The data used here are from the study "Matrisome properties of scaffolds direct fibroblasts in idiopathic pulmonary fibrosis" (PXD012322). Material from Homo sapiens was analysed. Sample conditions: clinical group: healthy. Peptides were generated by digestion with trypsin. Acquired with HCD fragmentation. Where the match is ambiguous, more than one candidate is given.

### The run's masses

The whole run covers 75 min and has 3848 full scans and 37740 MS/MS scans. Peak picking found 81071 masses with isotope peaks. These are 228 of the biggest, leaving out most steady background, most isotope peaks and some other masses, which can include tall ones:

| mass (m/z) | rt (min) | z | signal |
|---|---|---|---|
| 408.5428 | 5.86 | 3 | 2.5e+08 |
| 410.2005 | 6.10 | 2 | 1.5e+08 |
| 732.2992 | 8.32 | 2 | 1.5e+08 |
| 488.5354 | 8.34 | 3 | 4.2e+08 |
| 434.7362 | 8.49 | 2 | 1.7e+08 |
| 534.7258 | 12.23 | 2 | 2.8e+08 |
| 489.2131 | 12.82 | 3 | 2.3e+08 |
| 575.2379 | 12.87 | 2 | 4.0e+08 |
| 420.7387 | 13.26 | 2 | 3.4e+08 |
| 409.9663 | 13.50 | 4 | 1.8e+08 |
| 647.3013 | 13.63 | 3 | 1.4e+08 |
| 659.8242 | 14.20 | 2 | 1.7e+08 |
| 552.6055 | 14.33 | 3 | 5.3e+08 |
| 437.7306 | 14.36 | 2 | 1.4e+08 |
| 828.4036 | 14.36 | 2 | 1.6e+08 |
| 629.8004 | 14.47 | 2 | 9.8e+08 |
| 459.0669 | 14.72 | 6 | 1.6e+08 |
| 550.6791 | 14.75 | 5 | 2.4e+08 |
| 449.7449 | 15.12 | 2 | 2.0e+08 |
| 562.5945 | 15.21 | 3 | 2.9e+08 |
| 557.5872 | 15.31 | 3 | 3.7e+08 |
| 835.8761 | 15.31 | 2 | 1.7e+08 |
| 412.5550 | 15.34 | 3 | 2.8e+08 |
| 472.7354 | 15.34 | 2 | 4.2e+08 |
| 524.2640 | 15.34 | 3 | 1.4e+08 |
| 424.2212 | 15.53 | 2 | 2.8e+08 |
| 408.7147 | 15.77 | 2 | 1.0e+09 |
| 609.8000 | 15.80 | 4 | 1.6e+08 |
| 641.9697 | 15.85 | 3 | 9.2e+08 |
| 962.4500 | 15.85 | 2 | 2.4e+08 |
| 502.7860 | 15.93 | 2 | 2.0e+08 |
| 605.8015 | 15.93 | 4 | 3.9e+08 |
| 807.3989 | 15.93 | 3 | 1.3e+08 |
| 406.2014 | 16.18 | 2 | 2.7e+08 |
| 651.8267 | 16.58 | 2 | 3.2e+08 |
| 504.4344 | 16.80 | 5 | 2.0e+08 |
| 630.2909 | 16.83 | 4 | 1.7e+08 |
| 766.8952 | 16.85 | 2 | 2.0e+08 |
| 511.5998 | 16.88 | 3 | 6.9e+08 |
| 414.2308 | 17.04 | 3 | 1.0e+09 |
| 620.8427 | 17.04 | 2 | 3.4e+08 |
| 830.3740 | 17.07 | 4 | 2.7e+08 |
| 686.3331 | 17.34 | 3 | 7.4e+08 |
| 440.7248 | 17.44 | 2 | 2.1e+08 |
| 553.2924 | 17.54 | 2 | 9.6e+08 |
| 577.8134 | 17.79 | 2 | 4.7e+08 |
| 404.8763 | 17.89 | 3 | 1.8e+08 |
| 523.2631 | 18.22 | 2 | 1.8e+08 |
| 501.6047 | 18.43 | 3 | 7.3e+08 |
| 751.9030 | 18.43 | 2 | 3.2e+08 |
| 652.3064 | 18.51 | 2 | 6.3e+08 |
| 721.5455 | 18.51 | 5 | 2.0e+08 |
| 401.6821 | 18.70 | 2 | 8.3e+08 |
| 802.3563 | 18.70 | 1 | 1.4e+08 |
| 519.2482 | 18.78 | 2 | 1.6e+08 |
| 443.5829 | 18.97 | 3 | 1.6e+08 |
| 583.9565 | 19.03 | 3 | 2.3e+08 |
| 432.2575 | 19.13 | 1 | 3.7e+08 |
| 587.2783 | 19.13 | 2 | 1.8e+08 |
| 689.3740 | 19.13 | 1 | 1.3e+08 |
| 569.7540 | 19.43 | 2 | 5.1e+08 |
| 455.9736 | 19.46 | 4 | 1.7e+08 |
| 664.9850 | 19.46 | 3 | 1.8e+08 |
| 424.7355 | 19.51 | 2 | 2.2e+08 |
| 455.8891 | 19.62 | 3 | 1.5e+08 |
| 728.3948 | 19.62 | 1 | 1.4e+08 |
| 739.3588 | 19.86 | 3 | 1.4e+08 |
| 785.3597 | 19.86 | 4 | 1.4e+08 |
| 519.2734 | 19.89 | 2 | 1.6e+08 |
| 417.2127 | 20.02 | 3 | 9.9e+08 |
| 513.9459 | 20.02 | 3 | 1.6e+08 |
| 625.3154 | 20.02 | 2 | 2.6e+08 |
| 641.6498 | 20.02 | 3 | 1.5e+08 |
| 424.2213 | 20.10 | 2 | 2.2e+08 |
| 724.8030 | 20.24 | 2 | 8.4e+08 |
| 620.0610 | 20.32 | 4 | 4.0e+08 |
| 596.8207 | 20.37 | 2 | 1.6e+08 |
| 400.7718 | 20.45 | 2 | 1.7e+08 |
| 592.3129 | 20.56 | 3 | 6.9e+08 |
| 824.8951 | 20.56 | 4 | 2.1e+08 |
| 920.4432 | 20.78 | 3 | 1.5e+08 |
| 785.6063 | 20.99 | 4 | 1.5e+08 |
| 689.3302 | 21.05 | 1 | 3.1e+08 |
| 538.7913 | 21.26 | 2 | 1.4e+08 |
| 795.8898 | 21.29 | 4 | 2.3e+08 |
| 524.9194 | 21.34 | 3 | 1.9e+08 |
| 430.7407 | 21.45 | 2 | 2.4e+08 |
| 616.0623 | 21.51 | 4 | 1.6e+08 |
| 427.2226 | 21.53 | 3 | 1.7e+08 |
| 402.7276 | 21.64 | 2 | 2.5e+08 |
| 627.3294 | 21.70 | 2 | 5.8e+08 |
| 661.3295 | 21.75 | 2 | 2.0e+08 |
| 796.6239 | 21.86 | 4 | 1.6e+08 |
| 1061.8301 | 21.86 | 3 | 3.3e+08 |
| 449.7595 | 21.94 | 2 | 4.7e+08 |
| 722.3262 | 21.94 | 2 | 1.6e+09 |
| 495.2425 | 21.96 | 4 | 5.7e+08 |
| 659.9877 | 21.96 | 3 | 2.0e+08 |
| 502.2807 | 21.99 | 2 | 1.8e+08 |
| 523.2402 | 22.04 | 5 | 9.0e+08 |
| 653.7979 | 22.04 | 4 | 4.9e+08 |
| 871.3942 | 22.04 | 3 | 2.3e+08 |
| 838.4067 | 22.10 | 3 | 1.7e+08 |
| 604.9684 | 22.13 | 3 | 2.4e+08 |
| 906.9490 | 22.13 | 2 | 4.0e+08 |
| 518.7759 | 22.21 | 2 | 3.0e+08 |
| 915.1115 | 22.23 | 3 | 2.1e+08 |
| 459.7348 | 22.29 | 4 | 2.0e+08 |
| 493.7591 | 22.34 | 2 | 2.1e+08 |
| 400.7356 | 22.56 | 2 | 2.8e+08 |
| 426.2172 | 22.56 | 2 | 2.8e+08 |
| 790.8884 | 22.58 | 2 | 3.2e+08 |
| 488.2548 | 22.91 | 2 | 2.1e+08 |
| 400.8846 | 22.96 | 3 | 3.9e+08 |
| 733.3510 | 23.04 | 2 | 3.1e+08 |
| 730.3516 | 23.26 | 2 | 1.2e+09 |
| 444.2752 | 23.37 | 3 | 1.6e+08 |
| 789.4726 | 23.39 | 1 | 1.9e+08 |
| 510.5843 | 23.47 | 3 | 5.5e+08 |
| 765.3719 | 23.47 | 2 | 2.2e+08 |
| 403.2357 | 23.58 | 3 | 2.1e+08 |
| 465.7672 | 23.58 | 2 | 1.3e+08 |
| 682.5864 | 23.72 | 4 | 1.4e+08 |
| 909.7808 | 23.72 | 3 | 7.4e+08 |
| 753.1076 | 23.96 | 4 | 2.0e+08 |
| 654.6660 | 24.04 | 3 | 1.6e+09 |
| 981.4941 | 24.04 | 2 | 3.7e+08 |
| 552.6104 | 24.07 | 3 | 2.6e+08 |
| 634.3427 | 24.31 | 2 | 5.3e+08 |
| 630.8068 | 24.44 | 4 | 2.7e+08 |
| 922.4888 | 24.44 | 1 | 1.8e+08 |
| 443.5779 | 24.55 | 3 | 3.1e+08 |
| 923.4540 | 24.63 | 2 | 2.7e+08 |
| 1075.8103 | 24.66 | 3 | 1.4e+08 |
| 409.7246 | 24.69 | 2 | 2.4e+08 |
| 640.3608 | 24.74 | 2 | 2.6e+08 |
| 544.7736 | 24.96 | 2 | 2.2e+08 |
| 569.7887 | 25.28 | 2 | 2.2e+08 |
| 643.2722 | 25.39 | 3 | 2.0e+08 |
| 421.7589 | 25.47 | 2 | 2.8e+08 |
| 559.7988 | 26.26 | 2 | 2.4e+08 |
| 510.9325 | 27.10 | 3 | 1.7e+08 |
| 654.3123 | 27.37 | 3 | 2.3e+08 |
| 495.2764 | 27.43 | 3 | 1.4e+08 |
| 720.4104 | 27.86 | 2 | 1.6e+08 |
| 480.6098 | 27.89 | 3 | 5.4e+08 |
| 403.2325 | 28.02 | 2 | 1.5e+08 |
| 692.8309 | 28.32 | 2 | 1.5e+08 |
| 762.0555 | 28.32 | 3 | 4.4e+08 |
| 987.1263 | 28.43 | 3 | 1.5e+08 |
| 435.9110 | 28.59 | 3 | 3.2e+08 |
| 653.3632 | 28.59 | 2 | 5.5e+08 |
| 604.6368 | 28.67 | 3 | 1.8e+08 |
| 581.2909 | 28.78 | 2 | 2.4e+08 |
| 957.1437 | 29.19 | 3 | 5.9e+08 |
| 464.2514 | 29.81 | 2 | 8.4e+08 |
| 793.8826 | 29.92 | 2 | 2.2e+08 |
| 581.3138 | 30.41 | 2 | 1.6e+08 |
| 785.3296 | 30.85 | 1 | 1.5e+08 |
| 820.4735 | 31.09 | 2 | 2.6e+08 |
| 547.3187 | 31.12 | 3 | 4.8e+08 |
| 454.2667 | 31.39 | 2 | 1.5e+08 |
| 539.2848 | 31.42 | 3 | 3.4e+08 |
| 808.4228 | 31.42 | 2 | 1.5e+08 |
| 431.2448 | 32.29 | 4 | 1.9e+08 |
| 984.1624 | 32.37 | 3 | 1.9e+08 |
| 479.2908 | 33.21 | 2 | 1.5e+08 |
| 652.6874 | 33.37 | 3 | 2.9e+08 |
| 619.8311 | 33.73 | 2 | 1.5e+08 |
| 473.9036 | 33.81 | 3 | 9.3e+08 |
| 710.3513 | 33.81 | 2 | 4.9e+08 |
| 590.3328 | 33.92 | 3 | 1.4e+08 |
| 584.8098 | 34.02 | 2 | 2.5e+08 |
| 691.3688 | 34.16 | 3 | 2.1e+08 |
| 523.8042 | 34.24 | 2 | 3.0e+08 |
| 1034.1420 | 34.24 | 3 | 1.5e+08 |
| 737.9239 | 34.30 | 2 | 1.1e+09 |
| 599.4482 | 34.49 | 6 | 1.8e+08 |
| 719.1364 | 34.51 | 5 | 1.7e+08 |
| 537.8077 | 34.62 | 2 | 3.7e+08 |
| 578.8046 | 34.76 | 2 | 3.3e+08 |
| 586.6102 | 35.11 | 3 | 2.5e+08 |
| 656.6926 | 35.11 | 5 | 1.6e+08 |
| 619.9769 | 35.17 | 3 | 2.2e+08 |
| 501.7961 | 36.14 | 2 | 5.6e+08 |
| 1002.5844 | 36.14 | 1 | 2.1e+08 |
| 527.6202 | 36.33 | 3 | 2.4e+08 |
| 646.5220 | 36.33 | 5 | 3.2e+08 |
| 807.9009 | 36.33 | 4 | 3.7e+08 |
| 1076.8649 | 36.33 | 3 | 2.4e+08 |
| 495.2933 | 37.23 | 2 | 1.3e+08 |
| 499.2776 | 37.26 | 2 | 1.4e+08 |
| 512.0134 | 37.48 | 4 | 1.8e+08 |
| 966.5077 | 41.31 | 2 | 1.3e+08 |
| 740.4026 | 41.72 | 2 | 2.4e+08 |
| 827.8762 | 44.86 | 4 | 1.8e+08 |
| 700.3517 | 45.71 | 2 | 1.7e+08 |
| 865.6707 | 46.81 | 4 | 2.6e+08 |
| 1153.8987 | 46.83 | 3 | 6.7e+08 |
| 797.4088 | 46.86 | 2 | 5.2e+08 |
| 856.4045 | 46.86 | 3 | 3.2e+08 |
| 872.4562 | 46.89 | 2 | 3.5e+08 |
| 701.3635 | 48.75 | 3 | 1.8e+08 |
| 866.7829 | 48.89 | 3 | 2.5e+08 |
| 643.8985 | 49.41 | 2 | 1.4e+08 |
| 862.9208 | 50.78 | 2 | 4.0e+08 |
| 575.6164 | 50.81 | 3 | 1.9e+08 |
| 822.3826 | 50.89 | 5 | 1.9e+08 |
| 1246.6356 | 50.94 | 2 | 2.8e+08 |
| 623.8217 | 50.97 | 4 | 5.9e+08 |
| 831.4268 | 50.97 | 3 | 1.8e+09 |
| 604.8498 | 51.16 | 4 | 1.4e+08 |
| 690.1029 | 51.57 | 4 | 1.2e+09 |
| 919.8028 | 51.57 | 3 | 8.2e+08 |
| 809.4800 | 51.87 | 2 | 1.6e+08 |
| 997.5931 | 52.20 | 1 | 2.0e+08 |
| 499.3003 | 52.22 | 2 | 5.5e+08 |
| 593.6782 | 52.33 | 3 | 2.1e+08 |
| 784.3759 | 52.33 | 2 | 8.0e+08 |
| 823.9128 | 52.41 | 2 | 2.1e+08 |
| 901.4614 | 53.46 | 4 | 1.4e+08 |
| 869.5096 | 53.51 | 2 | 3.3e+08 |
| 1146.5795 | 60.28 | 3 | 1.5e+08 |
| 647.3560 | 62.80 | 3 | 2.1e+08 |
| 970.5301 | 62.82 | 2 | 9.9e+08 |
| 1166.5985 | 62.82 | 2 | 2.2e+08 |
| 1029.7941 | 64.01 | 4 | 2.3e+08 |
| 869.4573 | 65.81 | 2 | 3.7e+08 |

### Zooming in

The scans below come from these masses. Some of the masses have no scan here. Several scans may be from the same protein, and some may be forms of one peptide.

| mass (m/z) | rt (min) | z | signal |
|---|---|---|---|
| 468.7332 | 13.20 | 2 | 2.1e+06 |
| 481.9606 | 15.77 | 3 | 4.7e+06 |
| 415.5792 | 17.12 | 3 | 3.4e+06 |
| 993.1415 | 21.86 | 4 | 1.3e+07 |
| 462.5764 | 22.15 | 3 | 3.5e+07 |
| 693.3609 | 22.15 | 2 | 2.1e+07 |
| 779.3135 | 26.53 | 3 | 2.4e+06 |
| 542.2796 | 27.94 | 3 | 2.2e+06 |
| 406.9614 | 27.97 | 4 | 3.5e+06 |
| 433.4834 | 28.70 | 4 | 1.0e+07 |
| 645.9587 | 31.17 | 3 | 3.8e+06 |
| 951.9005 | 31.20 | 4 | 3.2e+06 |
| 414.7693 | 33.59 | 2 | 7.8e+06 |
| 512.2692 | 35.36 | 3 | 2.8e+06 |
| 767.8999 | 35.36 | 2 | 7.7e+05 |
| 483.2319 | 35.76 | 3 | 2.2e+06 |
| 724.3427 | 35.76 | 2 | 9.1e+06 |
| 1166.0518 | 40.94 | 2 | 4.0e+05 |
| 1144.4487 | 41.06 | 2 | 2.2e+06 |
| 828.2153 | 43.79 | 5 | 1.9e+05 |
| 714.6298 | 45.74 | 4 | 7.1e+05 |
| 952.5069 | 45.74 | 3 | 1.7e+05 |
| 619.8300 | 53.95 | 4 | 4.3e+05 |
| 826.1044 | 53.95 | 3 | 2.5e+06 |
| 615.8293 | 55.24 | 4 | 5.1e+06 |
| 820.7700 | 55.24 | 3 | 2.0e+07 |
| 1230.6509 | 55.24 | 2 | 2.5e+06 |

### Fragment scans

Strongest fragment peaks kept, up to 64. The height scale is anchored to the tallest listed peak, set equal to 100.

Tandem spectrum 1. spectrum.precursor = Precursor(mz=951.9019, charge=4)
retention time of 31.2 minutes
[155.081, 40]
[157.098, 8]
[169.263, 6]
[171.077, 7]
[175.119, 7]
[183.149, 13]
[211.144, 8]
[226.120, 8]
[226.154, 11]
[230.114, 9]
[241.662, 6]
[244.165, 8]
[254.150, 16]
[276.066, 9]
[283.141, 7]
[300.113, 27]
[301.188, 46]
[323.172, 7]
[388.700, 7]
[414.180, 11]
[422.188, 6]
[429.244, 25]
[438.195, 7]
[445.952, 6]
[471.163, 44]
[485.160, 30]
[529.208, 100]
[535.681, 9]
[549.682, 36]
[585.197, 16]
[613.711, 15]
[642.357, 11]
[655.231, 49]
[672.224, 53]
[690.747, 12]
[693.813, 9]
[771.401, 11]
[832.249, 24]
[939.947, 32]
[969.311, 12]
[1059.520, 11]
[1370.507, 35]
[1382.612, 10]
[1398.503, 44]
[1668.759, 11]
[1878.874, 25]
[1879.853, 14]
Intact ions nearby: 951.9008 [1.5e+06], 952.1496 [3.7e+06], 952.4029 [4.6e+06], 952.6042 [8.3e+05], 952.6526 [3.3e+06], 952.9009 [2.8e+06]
Peak identities: y_2 +PK (244.165), y_3 +G (301.188), y_4 +Q (429.244), y_6 +NV (642.357), y_7 +E (771.401), y_9 +C(cam)K (1059.520), y_11 +C(cam)Y (1382.612), y_14 +TGQ (1668.759), y_16 +PL (1878.874), y_16++ (939.947), b_2 +C(pyrocam)R (300.113), b_5 +PC(cam)D (672.224), b_6 +C(cam) (832.249), b_7 +H (969.311), b_7++ (485.160), b_8++ +E (549.682), b_9++ +A (585.197), b_10++ +G (613.711), b_12 +TA (1398.503), y_2-H2O (226.154), b_11-H2O++ (655.231), b_12-H2O++ (690.747), a_12 (1370.507), int PG (155.081), int GV (157.098), int PL-CO (183.149), int PL (211.144), int APG (226.120), int AGT (230.114), int PGV (254.150), int C(cam)D (276.066), int QGP (283.141), int PGVC(cam) (414.180), int PGVC(cam)D (529.208)
Best hit: C(pyrocam)RPC(cam)DC(cam)HEAGTAPGVC(cam)DPLTGQC(cam)YC(cam)KENVQGPK
Conf.: medium, 75%
Source protein: Laminin subunit alpha-5 (LAMA5, O15230), if the peptide is right

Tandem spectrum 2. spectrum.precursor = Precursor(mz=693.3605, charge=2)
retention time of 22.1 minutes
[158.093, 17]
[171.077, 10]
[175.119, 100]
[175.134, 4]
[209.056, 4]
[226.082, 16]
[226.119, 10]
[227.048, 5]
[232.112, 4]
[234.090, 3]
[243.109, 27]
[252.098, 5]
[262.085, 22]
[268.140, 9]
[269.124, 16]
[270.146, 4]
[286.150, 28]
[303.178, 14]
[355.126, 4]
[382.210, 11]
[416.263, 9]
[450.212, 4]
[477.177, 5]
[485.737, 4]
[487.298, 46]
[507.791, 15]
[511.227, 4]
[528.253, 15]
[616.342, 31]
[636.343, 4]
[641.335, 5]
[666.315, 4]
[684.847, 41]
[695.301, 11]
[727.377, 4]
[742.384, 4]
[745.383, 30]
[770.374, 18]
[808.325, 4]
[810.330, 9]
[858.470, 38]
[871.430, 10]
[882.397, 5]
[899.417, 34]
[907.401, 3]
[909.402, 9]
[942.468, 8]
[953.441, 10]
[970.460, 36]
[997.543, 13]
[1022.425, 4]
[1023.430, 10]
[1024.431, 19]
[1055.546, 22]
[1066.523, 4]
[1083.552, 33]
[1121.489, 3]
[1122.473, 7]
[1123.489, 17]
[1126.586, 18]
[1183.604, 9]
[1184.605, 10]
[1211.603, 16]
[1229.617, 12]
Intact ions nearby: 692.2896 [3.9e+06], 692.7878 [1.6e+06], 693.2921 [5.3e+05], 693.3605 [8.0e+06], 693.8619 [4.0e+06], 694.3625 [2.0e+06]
Peak identities: y_1 +R (175.119), y_2 +Q (303.178), y_3 +L (416.263), y_4 +A (487.298), y_5 +E (616.342), y_6 +E (745.383), y_7 +L (858.470), y_8++ +R (507.791), y_10++ +QE (636.343), b_2 +NQ (243.109), b_4 +ER (528.253), b_5 +L (641.335), b_6 +E (770.374), b_7 +E (899.417), b_7++ (450.212), b_8 +A (970.460), b_8++ (485.737), b_9 +L (1083.552), b_10 +Q (1211.603), y_1-NH3 (158.093), y_2-NH3 (286.150), y_6-H2O (727.377), y_8-NH3 (997.543), y_9-NH3 (1126.586), b_2-NH3 (226.082), b_3-NH3 (355.126), b_4-NH3 (511.227), b_7-NH3 (882.397), b_8-NH3 (953.441), b_9-NH3 (1066.523), a_6 (742.384), a_7 (871.430), a_8 (942.468), a_9 (1055.546), a_10 (1183.604), prec-NH3++ (684.847), a_10 13C (1184.605)
Best hit: NQERLEEALQR
Conf.: high, 99%
Source protein: Laminin subunit alpha-5 (LAMA5, O15230)
Probably mixed in: TC(cam)VDVDEC(cam)ATGR (2+, m/z 691.79): b_2 (262.085), y_7 (808.325), y_8 (907.401), y_9 (1022.425), y_10 (1121.489)

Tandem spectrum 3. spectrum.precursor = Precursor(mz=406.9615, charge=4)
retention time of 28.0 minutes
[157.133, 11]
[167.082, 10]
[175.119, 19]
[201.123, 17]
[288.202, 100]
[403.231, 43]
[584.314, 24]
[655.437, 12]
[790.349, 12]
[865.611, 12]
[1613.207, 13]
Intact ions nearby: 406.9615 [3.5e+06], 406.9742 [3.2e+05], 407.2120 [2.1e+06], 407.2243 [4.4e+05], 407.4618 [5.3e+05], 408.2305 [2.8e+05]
Peak identities: y_1 +R (175.119), y_2 +L (288.202), y_3 +D (403.231), b_5 (584.314)
Best hit: DRLAQHEAGLMDLR
Conf.: fairly high, 90%
Source protein: Laminin subunit alpha-5 (LAMA5, O15230)

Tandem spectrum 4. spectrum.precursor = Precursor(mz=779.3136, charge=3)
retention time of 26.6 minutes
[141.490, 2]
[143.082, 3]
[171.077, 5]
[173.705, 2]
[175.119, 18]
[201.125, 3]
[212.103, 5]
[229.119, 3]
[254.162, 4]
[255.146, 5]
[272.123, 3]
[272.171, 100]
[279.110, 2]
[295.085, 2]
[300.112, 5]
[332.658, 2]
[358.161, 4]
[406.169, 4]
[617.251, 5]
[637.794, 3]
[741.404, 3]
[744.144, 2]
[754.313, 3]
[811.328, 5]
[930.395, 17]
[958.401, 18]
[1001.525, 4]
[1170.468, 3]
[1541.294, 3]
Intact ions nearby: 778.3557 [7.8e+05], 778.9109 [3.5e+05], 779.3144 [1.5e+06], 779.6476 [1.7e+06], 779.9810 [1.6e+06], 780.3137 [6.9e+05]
Peak identities: y_1 +R (175.119), y_2 +P (272.171), b_2 +C(pyrocam)R (300.112), b_5 +PGY (617.251), b_6 +H (754.313), b_7 +G (811.328), b_7++ (406.169), b_8 +F (958.401), y_2-H2O (254.162), y_2-NH3 (255.146), int PN (212.103)
Best hit: C(pyrocam)RPGYHGFPNC(cam)QAC(cam)TC(cam)DPR
Conf.: low, 40%
Source protein: Laminin subunit alpha-5 (LAMA5, O15230), if the peptide is right

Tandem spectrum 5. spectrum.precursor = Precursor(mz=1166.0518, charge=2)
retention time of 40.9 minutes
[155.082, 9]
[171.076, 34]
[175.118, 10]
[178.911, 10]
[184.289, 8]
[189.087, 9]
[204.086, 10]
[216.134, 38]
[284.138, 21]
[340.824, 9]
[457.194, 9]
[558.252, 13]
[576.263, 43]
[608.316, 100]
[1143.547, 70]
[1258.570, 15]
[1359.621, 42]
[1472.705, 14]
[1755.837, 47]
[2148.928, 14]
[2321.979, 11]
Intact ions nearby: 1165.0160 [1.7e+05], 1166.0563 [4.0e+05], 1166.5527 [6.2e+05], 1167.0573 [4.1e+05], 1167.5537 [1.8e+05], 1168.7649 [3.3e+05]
Peak identities: y_1 +R (175.118), y_6 (608.316), y_11 (1143.547), y_12 +D (1258.570), y_13 +T (1359.621), y_14 +L (1472.705), y_16 +PW (1755.837), b_2 +SK (216.134), b_6 (576.263), b_6-H2O (558.252), int ST-H2O (171.076), int ST (189.087), int PW (284.138)
Best hit: SKSTGDPWLTDGSYLDGTGFAR
Conf.: fairly high, 90%
Source protein: Laminin subunit alpha-5 (LAMA5, O15230)

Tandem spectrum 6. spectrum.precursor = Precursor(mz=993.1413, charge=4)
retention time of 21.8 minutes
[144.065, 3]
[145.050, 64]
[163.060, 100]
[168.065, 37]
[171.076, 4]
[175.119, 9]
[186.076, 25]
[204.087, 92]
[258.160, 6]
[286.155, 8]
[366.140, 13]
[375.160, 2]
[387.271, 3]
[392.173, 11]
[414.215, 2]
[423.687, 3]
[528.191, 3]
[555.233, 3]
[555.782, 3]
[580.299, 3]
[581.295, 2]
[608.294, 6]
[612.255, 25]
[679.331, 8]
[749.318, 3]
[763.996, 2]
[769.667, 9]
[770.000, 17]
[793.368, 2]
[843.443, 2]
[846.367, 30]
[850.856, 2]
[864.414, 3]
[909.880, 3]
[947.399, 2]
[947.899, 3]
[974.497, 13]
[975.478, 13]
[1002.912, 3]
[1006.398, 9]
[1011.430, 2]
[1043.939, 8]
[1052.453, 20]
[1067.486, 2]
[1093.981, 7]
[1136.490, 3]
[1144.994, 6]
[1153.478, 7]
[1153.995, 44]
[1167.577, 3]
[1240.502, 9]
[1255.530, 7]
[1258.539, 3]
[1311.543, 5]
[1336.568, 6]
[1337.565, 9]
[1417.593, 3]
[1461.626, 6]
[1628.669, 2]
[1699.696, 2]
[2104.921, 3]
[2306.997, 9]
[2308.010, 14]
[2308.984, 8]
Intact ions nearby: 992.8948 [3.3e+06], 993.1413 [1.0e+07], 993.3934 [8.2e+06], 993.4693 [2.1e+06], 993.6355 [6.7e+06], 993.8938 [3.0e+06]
Peak identities: y_1 +R (175.119), y_3 +GC(cam) (392.173), y_4 +Y (555.233), y_5 +G (612.255), y_6 +H (749.318), y_6++ (375.160), y_7 +P (846.367), y_7++ (423.687), y_8 +C(cam) (1006.398), y_9 +F (1153.478), y_10 +S (1240.502), y_11 +A (1311.543), y_16++ (909.880), y_17++ +W (1002.912), b_2 +VW (286.155), b_3 +Q (414.215), b_5 +GH (608.294), b_6 +A (679.331), b_7 +N (793.368), b_8 +A (864.414), b_11 +SFC(cam) (1258.539), b_12-H2O (1337.565), a_2 (258.160), a_5 (580.299), HexNAc fragment oxonium (144.065), HexNAc-2H2O oxonium (168.065), HexNAc-H2O oxonium (186.076), HexNAc oxonium (204.087), HexHexNAc oxonium (366.140), Hex2HexNAc oxonium (528.191), Y1+++ (769.667), Y0++ (1052.453), Y1++ (1153.995), Y2++ (1255.530), Y3++ (1336.568), Y4++ (1417.593), Y1 (2306.997), Y1+++ 13C (770.000), Y1 13C (2308.010)
Best hit: VWQGHAN(HexNAc2Hex9)ASFC(cam)PHGYGC(cam)R with an M+1 precursor
Conf.: fairly high, 90%
Source protein: Laminin subunit alpha-5 (LAMA5, O15230)

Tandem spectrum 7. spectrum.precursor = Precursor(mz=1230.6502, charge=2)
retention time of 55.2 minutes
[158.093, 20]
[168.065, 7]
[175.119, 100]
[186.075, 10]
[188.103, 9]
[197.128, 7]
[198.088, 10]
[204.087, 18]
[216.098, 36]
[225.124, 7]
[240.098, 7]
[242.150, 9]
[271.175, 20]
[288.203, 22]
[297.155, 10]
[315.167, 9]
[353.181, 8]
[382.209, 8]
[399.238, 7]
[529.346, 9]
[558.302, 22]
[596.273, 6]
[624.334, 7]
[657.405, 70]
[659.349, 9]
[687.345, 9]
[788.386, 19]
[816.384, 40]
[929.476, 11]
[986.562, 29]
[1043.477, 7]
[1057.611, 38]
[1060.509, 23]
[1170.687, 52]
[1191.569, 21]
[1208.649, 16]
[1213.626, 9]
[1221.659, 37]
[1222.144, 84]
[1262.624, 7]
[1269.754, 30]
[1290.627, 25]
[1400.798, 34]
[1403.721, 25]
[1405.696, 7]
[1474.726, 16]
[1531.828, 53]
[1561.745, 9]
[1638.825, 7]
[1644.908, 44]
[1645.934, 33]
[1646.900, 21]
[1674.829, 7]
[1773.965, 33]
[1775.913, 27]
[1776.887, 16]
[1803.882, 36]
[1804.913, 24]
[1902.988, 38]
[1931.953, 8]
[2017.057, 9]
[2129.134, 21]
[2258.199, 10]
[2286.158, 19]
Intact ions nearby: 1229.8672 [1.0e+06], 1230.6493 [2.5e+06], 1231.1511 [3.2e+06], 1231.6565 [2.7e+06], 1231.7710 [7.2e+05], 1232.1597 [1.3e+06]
Peak identities: y_1 +R (175.119), y_2 +I (288.203), y_4 +LQ (529.346), y_5 +Q (657.405), y_8 +SLE (986.562), y_9 +A (1057.611), y_10 +L (1170.687), y_11 +V (1269.754), y_12 +M (1400.798), y_13 +M (1531.828), y_14 +L (1644.908), y_15 +E (1773.965), y_16 +E (1902.988), b_2 +NT (216.098), b_3 +V (315.167), b_5 +SR (558.302), b_6 +E (687.345), b_7 +E (816.384), b_8 +L (929.476), b_9 +M (1060.509), b_10 +M (1191.569), b_10++ (596.273), b_11 +V (1290.627), b_12 +L (1403.721), b_13 +A (1474.726), b_14 +S (1561.745), b_15 +L (1674.829), b_16 +E (1803.882), b_17 +Q (1931.953), b_20 +LQI (2286.158), y_1-NH3 (158.093), y_2-NH3 (271.175), y_3-NH3 (399.238), y_18-NH3 (2129.134), b_2-H2O (198.088), b_3-H2O (297.155), b_9-NH3 (1043.477), a_2 (188.103), a_6 (659.349), a_7 (788.386), a_11 (1262.624), a_16 (1775.913), a_20 (2258.199), prec-H2O++ (1221.659), prec-NH3++ (1222.144), int QL (242.150)
Best hit: NTVSREELMMVLASLEQLQIR
Conf.: high, 99%
Source protein: Laminin subunit alpha-5 (LAMA5, O15230)

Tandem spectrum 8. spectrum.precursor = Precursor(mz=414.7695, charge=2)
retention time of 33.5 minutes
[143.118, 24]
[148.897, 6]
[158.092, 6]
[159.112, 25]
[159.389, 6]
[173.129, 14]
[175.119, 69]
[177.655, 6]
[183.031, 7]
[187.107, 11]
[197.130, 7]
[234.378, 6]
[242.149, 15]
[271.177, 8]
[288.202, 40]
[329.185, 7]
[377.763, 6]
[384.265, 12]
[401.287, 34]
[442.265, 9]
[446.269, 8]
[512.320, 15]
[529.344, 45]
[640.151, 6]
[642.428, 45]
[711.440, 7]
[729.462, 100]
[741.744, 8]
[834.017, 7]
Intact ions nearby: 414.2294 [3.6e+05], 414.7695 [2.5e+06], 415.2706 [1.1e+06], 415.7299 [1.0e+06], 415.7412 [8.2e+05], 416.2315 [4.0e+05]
Peak identities: y_1 +R (175.119), y_2 +L (288.202), y_3 +L (401.287), y_4 +Q (529.344), y_5 +L (642.428), y_6 +S (729.462), b_2 +VS (187.107), y_1-NH3 (158.092), y_2-NH3 (271.177), y_4-NH3 (512.320), a_2 (159.112), int LQ (242.149), int SLQL (442.265)
Best hit: VSLQLLR
Conf.: high, 99%
Source protein: Laminin subunit alpha-5 (LAMA5, O15230)

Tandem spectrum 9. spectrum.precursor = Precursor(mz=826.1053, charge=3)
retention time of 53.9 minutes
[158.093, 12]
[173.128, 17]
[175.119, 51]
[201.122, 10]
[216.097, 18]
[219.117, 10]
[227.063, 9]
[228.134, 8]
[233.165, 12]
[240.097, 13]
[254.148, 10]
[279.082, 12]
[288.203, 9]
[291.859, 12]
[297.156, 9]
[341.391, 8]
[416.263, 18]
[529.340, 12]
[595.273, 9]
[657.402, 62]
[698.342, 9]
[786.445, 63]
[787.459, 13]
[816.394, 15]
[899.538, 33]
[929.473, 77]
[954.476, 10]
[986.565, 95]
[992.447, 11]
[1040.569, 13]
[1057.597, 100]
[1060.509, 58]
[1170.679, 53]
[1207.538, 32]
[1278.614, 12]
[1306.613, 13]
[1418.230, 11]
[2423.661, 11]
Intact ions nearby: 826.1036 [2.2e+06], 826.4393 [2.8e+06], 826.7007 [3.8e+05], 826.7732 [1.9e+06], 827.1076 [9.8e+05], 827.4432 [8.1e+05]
Relative to scan 7, the neutral mass is about 16.01 Da heavier. The peaks in common include scan 7's b_9, y_1, y_2, y_4, y_5, y_8, y_9 and y_10. Shifted by that mass: that scan's b_11 to 1306.613.
Peak identities: y_1 +R (175.119), y_2 +I (288.203), y_3 +Q (416.263), y_4 +L (529.340), y_5 +Q (657.402), y_6 +E (786.445), y_7 +L (899.538), y_8 +S (986.565), y_9 +A (1057.597), y_10 +L (1170.679), b_2 +NT (216.097), b_7 (816.394), b_8 +L (929.473), b_9 +M (1060.509), b_10 +M(ox) (1207.538), b_11 +V (1306.613), y_1-NH3 (158.093), y_9-NH3 (1040.569), b_3-H2O (297.156), b_10-H2O++ (595.273), a_11 (1278.614), int TV-CO (173.128), int TV (201.122), int MM(ox) (279.082)
Best hit: NTVSREELMM(ox)VLASLEQLQIR
Conf.: fairly high, 95%
Source protein: Laminin subunit alpha-5 (LAMA5, O15230)

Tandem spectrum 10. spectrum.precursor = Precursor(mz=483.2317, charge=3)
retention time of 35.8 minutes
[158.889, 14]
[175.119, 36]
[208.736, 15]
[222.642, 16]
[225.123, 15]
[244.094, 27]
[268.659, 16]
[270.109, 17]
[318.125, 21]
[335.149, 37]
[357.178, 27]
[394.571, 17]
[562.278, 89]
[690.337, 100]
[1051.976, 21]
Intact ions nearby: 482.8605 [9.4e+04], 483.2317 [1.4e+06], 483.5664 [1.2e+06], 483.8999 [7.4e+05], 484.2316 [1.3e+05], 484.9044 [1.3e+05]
Peak identities: y_1 +R (175.119), y_2 +C(cam) (335.149), y_5 +GGL (562.278), y_7 +GA (690.337), b_4 (357.178), y_2-NH3 (318.125), int DQ (244.094)
Best hit: GALDQLC(cam)GAGGLC(cam)R
Conf.: fairly high, 90%
Source protein: Laminin subunit alpha-5 (LAMA5, O15230)

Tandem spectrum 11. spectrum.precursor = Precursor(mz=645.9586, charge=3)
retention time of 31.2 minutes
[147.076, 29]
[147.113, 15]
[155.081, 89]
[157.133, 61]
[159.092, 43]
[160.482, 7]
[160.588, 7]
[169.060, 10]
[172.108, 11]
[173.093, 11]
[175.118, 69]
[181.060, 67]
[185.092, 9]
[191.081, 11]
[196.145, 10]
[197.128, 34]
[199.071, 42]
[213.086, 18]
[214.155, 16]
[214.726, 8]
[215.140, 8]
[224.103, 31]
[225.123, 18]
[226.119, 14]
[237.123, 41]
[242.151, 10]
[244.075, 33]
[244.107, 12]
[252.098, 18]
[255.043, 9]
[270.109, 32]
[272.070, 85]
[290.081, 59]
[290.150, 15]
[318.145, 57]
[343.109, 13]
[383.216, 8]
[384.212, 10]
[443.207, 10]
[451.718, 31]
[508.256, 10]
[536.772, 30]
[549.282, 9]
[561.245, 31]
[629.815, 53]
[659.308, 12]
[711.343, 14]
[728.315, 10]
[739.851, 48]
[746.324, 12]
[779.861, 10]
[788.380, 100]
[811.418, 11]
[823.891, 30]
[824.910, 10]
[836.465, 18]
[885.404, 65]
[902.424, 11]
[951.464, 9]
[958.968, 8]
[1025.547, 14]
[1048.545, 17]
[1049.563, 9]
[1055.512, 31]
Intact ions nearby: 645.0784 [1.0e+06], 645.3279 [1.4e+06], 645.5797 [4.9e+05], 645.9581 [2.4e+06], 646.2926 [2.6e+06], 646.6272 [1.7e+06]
Peak identities: y_1 +R (175.118), y_7 (902.424), y_7++ (451.718), y_8++ +L (508.256), y_9++ +G (536.772), y_10++ +W (629.815), y_11++ +Y (711.343), y_12++ +G (739.851), y_13++ +P (788.380), y_14++ +A (823.891), b_2 +EC(cam) (290.081), y_5-NH3 (659.308), y_7-NH3 (885.404), y_7-NH3++ (443.207), y_9-NH3 (1055.512), y_13-NH3++ (779.861), b_2-H2O (272.070), b_3-H2O (343.109), int PG (155.081), int APG (226.119), int WG (244.107), int PGY (318.145), int PGYWG (561.245), int PEQGC(cam)R (728.315), imm(W) (159.092)
Best hit: EC(cam)APGYWGLPEQGC(cam)RR
Conf.: high, 99%
Source protein: Laminin subunit alpha-5 (LAMA5, O15230)

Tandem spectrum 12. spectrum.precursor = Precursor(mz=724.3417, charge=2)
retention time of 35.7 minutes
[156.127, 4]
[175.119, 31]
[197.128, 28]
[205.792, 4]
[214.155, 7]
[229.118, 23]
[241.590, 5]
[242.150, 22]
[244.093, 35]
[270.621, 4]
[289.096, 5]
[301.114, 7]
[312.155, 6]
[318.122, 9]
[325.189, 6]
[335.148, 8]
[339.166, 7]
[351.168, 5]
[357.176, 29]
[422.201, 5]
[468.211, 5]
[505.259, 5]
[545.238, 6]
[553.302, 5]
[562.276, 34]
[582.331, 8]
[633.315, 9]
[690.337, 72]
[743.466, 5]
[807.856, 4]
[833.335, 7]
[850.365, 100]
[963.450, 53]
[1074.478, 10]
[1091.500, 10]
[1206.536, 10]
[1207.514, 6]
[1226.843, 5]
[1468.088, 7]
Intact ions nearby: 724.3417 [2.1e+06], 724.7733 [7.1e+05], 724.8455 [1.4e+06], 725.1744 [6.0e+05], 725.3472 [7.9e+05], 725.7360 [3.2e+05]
The same neutral mass as scan 10, in a different charge state and at about the same time. The peaks in common include that scan's b_4, y_1, y_2, y_5 and y_7.
Peak identities: y_1 +R (175.119), y_2 +C(cam) (335.148), y_4 +GL (505.259), y_5 +G (562.276), y_6 +A (633.315), y_7 +G (690.337), y_8 +C(cam) (850.365), y_9 +L (963.450), y_10 +Q (1091.500), y_11 +D (1206.536), b_3 +GAL (242.150), b_4 +D (357.176), y_2-NH3 (318.122), y_8-NH3 (833.335), y_10-NH3 (1074.478), b_4-H2O (339.166), b_5-NH3 (468.211), a_3 (214.155), int LD (229.118), int DQ (244.093), int C(cam)GA (289.096)
Best hit: GALDQLC(cam)GAGGLC(cam)R
Conf.: high, 99%
Source protein: Laminin subunit alpha-5 (LAMA5, O15230)

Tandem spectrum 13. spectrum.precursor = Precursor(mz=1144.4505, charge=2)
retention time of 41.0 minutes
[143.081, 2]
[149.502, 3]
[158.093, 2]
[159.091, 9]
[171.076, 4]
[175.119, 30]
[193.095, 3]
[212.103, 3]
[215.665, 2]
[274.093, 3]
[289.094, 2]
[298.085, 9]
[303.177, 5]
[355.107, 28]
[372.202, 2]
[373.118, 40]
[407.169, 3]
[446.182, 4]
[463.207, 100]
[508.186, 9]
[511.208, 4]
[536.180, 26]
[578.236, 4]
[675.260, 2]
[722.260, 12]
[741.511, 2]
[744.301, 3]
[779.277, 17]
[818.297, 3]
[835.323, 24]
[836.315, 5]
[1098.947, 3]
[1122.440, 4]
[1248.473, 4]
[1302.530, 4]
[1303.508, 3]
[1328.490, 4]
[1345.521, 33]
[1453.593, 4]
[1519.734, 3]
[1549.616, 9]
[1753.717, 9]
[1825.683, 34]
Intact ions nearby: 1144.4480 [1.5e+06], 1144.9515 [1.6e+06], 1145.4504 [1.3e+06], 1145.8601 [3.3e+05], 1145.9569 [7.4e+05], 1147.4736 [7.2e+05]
Peak identities: y_1 +R (175.119), y_3 +GA (303.177), y_4 +C(cam) (463.207), y_5 +D (578.236), y_7 +PC(cam) (835.323), b_4 (373.118), b_5 +Y (536.180), b_6 +W (722.260), b_7 +G (779.277), b_15 (1825.683), y_1-NH3 (158.093), y_4-NH3 (446.182), y_7-NH3 (818.297), y_10-NH3 (1248.473), y_11-NH3 (1345.521), y_13-NH3 (1549.616), b_3-H2O (298.085), b_4-H2O (355.107), a_5 (508.186), int PN (212.103), int C(cam)GA (289.094), int GYW (407.169), imm(W) (159.091)
Best hit: C(pyrocam)ATGYWGFPNC(cam)RPC(cam)DC(cam)GAR
Conf.: medium, 70%
Source protein: Laminin subunit alpha-5 (LAMA5, O15230), if the peptide is right

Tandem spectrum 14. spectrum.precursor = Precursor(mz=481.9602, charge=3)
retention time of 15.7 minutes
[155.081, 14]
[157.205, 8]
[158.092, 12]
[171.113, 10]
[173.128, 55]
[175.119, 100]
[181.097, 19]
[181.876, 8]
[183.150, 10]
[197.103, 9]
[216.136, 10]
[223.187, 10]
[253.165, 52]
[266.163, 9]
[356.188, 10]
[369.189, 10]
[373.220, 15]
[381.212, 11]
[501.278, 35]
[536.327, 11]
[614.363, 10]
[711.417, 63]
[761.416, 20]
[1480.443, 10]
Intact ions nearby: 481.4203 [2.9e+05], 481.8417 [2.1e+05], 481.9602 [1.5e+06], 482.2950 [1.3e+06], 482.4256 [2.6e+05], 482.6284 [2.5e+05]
Peak identities: y_1 +R (175.119), y_3 +PT (373.220), y_5 +GA (501.278), y_6 +L (614.363), y_7 +P (711.417), b_10++ (536.327), y_1-NH3 (158.092), b_2-NH3 (253.165), int LG (171.113)
Best hit: LRLHGRPLGAPTR
Conf.: fairly high, 90%
Source protein: Laminin subunit alpha-5 (LAMA5, O15230)

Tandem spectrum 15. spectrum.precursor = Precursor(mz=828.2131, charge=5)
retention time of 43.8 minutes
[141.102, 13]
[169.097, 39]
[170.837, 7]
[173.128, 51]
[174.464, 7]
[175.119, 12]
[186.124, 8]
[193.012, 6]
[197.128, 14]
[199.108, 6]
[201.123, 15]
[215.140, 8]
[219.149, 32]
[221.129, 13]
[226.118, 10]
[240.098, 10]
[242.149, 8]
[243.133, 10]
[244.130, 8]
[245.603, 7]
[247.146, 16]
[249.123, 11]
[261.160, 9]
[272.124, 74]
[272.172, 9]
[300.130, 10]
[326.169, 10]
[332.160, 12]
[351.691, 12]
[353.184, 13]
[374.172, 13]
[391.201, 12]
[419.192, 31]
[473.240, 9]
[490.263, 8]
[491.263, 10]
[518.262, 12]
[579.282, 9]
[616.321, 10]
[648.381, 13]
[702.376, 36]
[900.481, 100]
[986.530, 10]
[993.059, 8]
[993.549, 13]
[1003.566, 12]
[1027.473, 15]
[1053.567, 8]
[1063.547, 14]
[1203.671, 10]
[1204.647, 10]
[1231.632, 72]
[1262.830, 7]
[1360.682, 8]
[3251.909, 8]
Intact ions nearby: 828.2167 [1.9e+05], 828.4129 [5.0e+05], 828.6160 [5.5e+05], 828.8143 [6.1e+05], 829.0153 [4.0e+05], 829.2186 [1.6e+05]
Peak identities: y_1 +R (175.119), y_6 (702.376), y_6++ (351.691), y_8 +PT (900.481), y_9 +Y (1063.547), y_11 +PA (1231.632), y_11++ (616.321), y_12 +E (1360.682), b_3 +GDV (272.124), b_4 +F (419.192), b_5 +V (518.262), a_3 (244.130), a_5 (490.263), int PA-CO (141.102), int PA (169.097), int SI-CO (173.128), int VP (197.128), int PT (199.108), int SI (201.123), int IT (215.140), int VF-CO (219.149), int TF-CO (221.129), int LQ (242.149), int LE (243.133), int VF (247.146), int TF (249.123), int FL (261.160), int QGN (300.130), int PAY (332.160), int PTPG (353.184)
Best hit: GDVFVPMESRPDVVLQGNQM(ox)SITFLEPAYPTPGHVHR
Conf.: low, 50%
Runners-up: GDVFVPM(ox)ESRPDVVLQGNQMSITFLEPAYPTPGHVHR (low, 40%)
The fragments leave the site open.
Source protein: Laminin subunit alpha-5 (LAMA5, O15230)

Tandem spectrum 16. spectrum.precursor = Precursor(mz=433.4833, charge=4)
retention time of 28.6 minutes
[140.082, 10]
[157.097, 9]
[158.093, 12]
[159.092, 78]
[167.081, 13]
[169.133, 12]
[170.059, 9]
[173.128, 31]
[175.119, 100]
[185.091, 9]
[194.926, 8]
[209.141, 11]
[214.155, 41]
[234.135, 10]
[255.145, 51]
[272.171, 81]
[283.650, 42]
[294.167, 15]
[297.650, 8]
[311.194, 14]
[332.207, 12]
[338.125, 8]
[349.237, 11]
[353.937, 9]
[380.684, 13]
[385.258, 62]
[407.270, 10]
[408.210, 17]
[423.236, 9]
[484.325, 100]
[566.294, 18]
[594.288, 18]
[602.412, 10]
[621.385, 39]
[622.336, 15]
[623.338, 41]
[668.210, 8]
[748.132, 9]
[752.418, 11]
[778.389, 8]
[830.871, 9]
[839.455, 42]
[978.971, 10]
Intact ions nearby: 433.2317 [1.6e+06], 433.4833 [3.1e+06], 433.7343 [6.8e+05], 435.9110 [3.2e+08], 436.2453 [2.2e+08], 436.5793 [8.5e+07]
Peak identities: y_1 +R (175.119), y_2 +P (272.171), y_3 +L (385.258), y_4 +V (484.325), y_5 +H (621.385), y_5++ (311.194), y_6 +M (752.418), y_7 +S (839.455), b_2 +HR (294.167), b_3 +N (408.210), b_4 +W (594.288), b_4++ (297.650), y_1-NH3 (158.093), y_2-NH3 (255.145), b_6-H2O++ (380.684), a_4 (566.294), int PS-CO (157.097), int PS-H2O (167.081), int PS (185.091), imm(W) (159.092)
Best hit: HRNWPSLSMHVLPR with an M+1 precursor
Conf.: high, 99%
Source protein: Laminin subunit alpha-5 (LAMA5, O15230)

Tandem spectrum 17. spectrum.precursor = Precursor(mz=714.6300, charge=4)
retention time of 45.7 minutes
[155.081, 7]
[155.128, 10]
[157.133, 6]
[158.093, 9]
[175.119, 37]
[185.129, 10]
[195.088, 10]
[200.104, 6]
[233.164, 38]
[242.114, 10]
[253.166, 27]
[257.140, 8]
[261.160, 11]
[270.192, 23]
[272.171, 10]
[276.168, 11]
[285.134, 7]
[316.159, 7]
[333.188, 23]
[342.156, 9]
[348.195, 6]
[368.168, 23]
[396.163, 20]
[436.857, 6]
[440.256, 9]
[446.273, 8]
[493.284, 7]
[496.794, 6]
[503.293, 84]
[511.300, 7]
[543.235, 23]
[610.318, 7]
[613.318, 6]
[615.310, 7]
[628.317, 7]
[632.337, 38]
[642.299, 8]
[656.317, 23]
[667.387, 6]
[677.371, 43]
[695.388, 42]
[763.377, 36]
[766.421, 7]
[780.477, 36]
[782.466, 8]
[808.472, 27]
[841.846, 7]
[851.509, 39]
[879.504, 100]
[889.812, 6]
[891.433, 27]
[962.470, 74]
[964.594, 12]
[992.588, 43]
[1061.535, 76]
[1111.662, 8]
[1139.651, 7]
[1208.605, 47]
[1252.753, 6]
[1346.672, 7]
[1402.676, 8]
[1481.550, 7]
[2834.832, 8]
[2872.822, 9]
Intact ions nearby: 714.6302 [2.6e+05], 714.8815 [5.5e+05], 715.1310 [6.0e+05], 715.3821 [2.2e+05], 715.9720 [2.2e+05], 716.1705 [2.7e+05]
Peak identities: y_1 +R (175.119), y_2 +T (276.168), y_3 +G (333.188), y_4 +L (446.273), y_5 +G (503.293), y_6 +E (632.337), y_7 +M (763.377), y_8 +Q (891.433), y_9 +A (962.470), y_10 +V (1061.535), y_11 +F (1208.605), y_13 +GH (1402.676), b_2 +LR (270.192), b_5 +PGS (511.300), b_7 +PS (695.388), b_7++ (348.195), b_8 +L (808.472), b_9 +A (879.504), b_9++ (440.256), b_10 +L (992.588), b_10++ (496.794), b_11 +F (1139.651), b_12 +L (1252.753), y_1-NH3 (158.093), y_3-NH3 (316.159), y_6-NH3 (615.310), b_2-NH3 (253.166), b_5-H2O (493.284), b_7-H2O (677.371), a_7 (667.387), a_8 (780.477), a_9 (851.509), a_10 (964.594), a_11 (1111.662), int PG (155.081), int LA-CO (157.133), int LA (185.129), int GH (195.088), int AQ (200.104), int LF-CO (233.164), int PGS (242.114), int HF-CO (257.140), int LF (261.160), int HF (285.134), int GHF (342.156), int SNGH (396.163)
Best hit: LRPGSPSLALFLSNGHFVAQMEGLGTR
Conf.: high, 99%
Source protein: Laminin subunit alpha-5 (LAMA5, O15230)

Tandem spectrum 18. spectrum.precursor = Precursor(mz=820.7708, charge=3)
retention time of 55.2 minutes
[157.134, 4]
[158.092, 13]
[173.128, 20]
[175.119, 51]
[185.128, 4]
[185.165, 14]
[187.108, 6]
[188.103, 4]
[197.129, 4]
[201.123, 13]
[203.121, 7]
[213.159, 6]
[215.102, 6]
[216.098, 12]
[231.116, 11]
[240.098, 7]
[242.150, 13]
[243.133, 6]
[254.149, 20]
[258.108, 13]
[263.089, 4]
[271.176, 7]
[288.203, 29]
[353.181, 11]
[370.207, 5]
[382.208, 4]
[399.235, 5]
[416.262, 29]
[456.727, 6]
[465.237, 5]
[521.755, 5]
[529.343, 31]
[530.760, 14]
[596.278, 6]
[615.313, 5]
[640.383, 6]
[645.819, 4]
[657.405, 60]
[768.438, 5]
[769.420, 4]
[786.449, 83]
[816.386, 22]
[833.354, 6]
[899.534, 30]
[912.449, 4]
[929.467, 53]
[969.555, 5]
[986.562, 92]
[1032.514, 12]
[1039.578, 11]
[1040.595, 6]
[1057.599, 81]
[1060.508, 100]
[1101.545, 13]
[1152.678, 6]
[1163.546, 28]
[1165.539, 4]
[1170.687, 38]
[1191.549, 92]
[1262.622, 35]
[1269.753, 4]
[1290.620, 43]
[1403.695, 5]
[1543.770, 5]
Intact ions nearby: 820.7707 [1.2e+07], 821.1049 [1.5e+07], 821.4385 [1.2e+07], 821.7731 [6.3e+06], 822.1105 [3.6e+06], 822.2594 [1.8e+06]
The same neutral mass as scan 7, in a different charge state and at about the same time. Recurring here: scan 7's y_1, y_2, y_4, y_5, y_8, y_9, y_10 and y_11.
Peak identities: y_1 +R (175.119), y_2 +I (288.203), y_3 +Q (416.262), y_4 +L (529.343), y_5 +Q (657.405), y_6 +E (786.449), y_7 +L (899.534), y_8 +S (986.562), y_9 +A (1057.599), y_10 +L (1170.687), y_11 +V (1269.753), b_2 +NT (216.098), b_7 (816.386), b_8 +L (929.467), b_8++ (465.237), b_9 +M (1060.508), b_9++ (530.760), b_10 +M (1191.549), b_10++ (596.278), b_11 +V (1290.620), b_11++ (645.819), b_12 +L (1403.695), y_1-NH3 (158.092), y_2-NH3 (271.176), y_3-NH3 (399.235), y_5-NH3 (640.383), y_6-H2O (768.438), y_6-NH3 (769.420), y_10-H2O (1152.678), b_8-NH3 (912.449), b_8-NH3++ (456.727), b_9-H2O++ (521.755), b_14-H2O (1543.770), a_2 (188.103), a_9 (1032.514), a_11 (1262.622), int LA-CO (157.134), int TV-CO (173.128), int LA (185.128), int VL-CO (185.165), int VS (187.108), int TV (201.123), int MV-CO (203.121), int VL (213.159), int MV (231.116), int EQ-H2O (240.098), int QL (242.150), int EL (243.133), int EQ (258.108), int MM (263.089), int QLQ (370.207)
Best hit: NTVSREELMMVLASLEQLQIR
Conf.: high, 99%
Source protein: Laminin subunit alpha-5 (LAMA5, O15230)

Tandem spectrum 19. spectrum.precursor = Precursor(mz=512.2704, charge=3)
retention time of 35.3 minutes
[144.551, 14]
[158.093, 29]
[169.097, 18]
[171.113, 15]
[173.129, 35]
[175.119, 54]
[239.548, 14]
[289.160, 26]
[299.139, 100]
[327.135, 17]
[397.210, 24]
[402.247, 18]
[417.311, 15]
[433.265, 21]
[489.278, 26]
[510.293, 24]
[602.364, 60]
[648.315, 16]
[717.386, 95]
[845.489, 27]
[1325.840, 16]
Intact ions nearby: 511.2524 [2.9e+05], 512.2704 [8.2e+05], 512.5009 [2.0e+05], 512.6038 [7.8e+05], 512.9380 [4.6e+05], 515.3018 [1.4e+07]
Peak identities: y_1 +R (175.119), y_3 +GG (289.160), y_4 +I (402.247), y_5 +S (489.278), y_6 +I (602.364), y_7 +D (717.386), y_8 +K (845.489), b_2 +YY (327.135), y_1-NH3 (158.093), a_2 (299.139), int IG (171.113)
Best hit: YYYSIKDISIGGR
Conf.: high, 99%
Source protein: Laminin subunit alpha-5 (LAMA5, O15230)

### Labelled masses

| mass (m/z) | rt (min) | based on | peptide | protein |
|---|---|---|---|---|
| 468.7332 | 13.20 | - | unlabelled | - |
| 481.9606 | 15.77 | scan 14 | LRLHGRPLGAPTR | LAMA5 |
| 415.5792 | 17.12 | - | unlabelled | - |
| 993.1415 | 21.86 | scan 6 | VWQGHAN(HexNAc2Hex9)ASFC(cam)PHGYGC(cam)R with an M+1 precursor | LAMA5 |
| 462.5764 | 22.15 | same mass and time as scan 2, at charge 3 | NQERLEEALQR | LAMA5 |
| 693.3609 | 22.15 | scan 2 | NQERLEEALQR | LAMA5 |
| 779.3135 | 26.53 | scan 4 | C(pyrocam)RPGYHGFPNC(cam)QAC(cam)TC(cam)DPR (only a guess) | LAMA5, if the peptide is right |
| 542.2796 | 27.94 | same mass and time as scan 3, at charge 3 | DRLAQHEAGLMDLR | LAMA5 |
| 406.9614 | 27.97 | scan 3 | DRLAQHEAGLMDLR | LAMA5 |
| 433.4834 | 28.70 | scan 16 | HRNWPSLSMHVLPR with an M+1 precursor | LAMA5 |
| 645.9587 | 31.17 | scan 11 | EC(cam)APGYWGLPEQGC(cam)RR | LAMA5 |
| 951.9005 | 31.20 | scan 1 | C(pyrocam)RPC(cam)DC(cam)HEAGTAPGVC(cam)DPLTGQC(cam)YC(cam)KENVQGPK (uncertain) | LAMA5, if the peptide is right |
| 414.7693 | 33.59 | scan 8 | VSLQLLR | LAMA5 |
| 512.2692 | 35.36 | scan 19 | YYYSIKDISIGGR | LAMA5 |
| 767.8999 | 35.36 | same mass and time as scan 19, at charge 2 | YYYSIKDISIGGR | LAMA5 |
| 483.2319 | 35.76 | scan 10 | GALDQLC(cam)GAGGLC(cam)R | LAMA5 |
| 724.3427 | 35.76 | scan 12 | GALDQLC(cam)GAGGLC(cam)R | LAMA5 |
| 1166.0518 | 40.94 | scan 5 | SKSTGDPWLTDGSYLDGTGFAR | LAMA5 |
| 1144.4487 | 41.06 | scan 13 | C(pyrocam)ATGYWGFPNC(cam)RPC(cam)DC(cam)GAR (uncertain) | LAMA5, if the peptide is right |
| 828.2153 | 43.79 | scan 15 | GDVFVPMESRPDVVLQGNQM(ox)SITFLEPAYPTPGHVHR (site uncertain) | LAMA5 |
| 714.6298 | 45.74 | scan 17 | LRPGSPSLALFLSNGHFVAQMEGLGTR | LAMA5 |
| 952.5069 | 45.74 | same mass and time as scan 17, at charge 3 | LRPGSPSLALFLSNGHFVAQMEGLGTR | LAMA5 |
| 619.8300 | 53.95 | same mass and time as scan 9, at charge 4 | NTVSREELMM(ox)VLASLEQLQIR | LAMA5 |
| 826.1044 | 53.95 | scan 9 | NTVSREELMM(ox)VLASLEQLQIR | LAMA5 |
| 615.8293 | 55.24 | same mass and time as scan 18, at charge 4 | NTVSREELMMVLASLEQLQIR | LAMA5 |
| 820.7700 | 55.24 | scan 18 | NTVSREELMMVLASLEQLQIR | LAMA5 |
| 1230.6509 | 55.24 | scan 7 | NTVSREELMMVLASLEQLQIR | LAMA5 |

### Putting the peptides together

- Scans 2, 3, 5, 6, 7, 8, 9, 10, 11, 12, 14, 15, 16, 17, 18 and 19: 13 peptides of Laminin subunit alpha-5 (LAMA5, O15230). These scans cover residues 287-299, 638-651, 1324-1341, 1723-1759, 1776-1796, 2101-2116, 2372-2385, 2405-2415, 2932-2953, 3181-3187, 3360-3373, 3385-3411 and 3494-3506 of its 3695 residues. Scans 1, 4 and 13 may belong here too.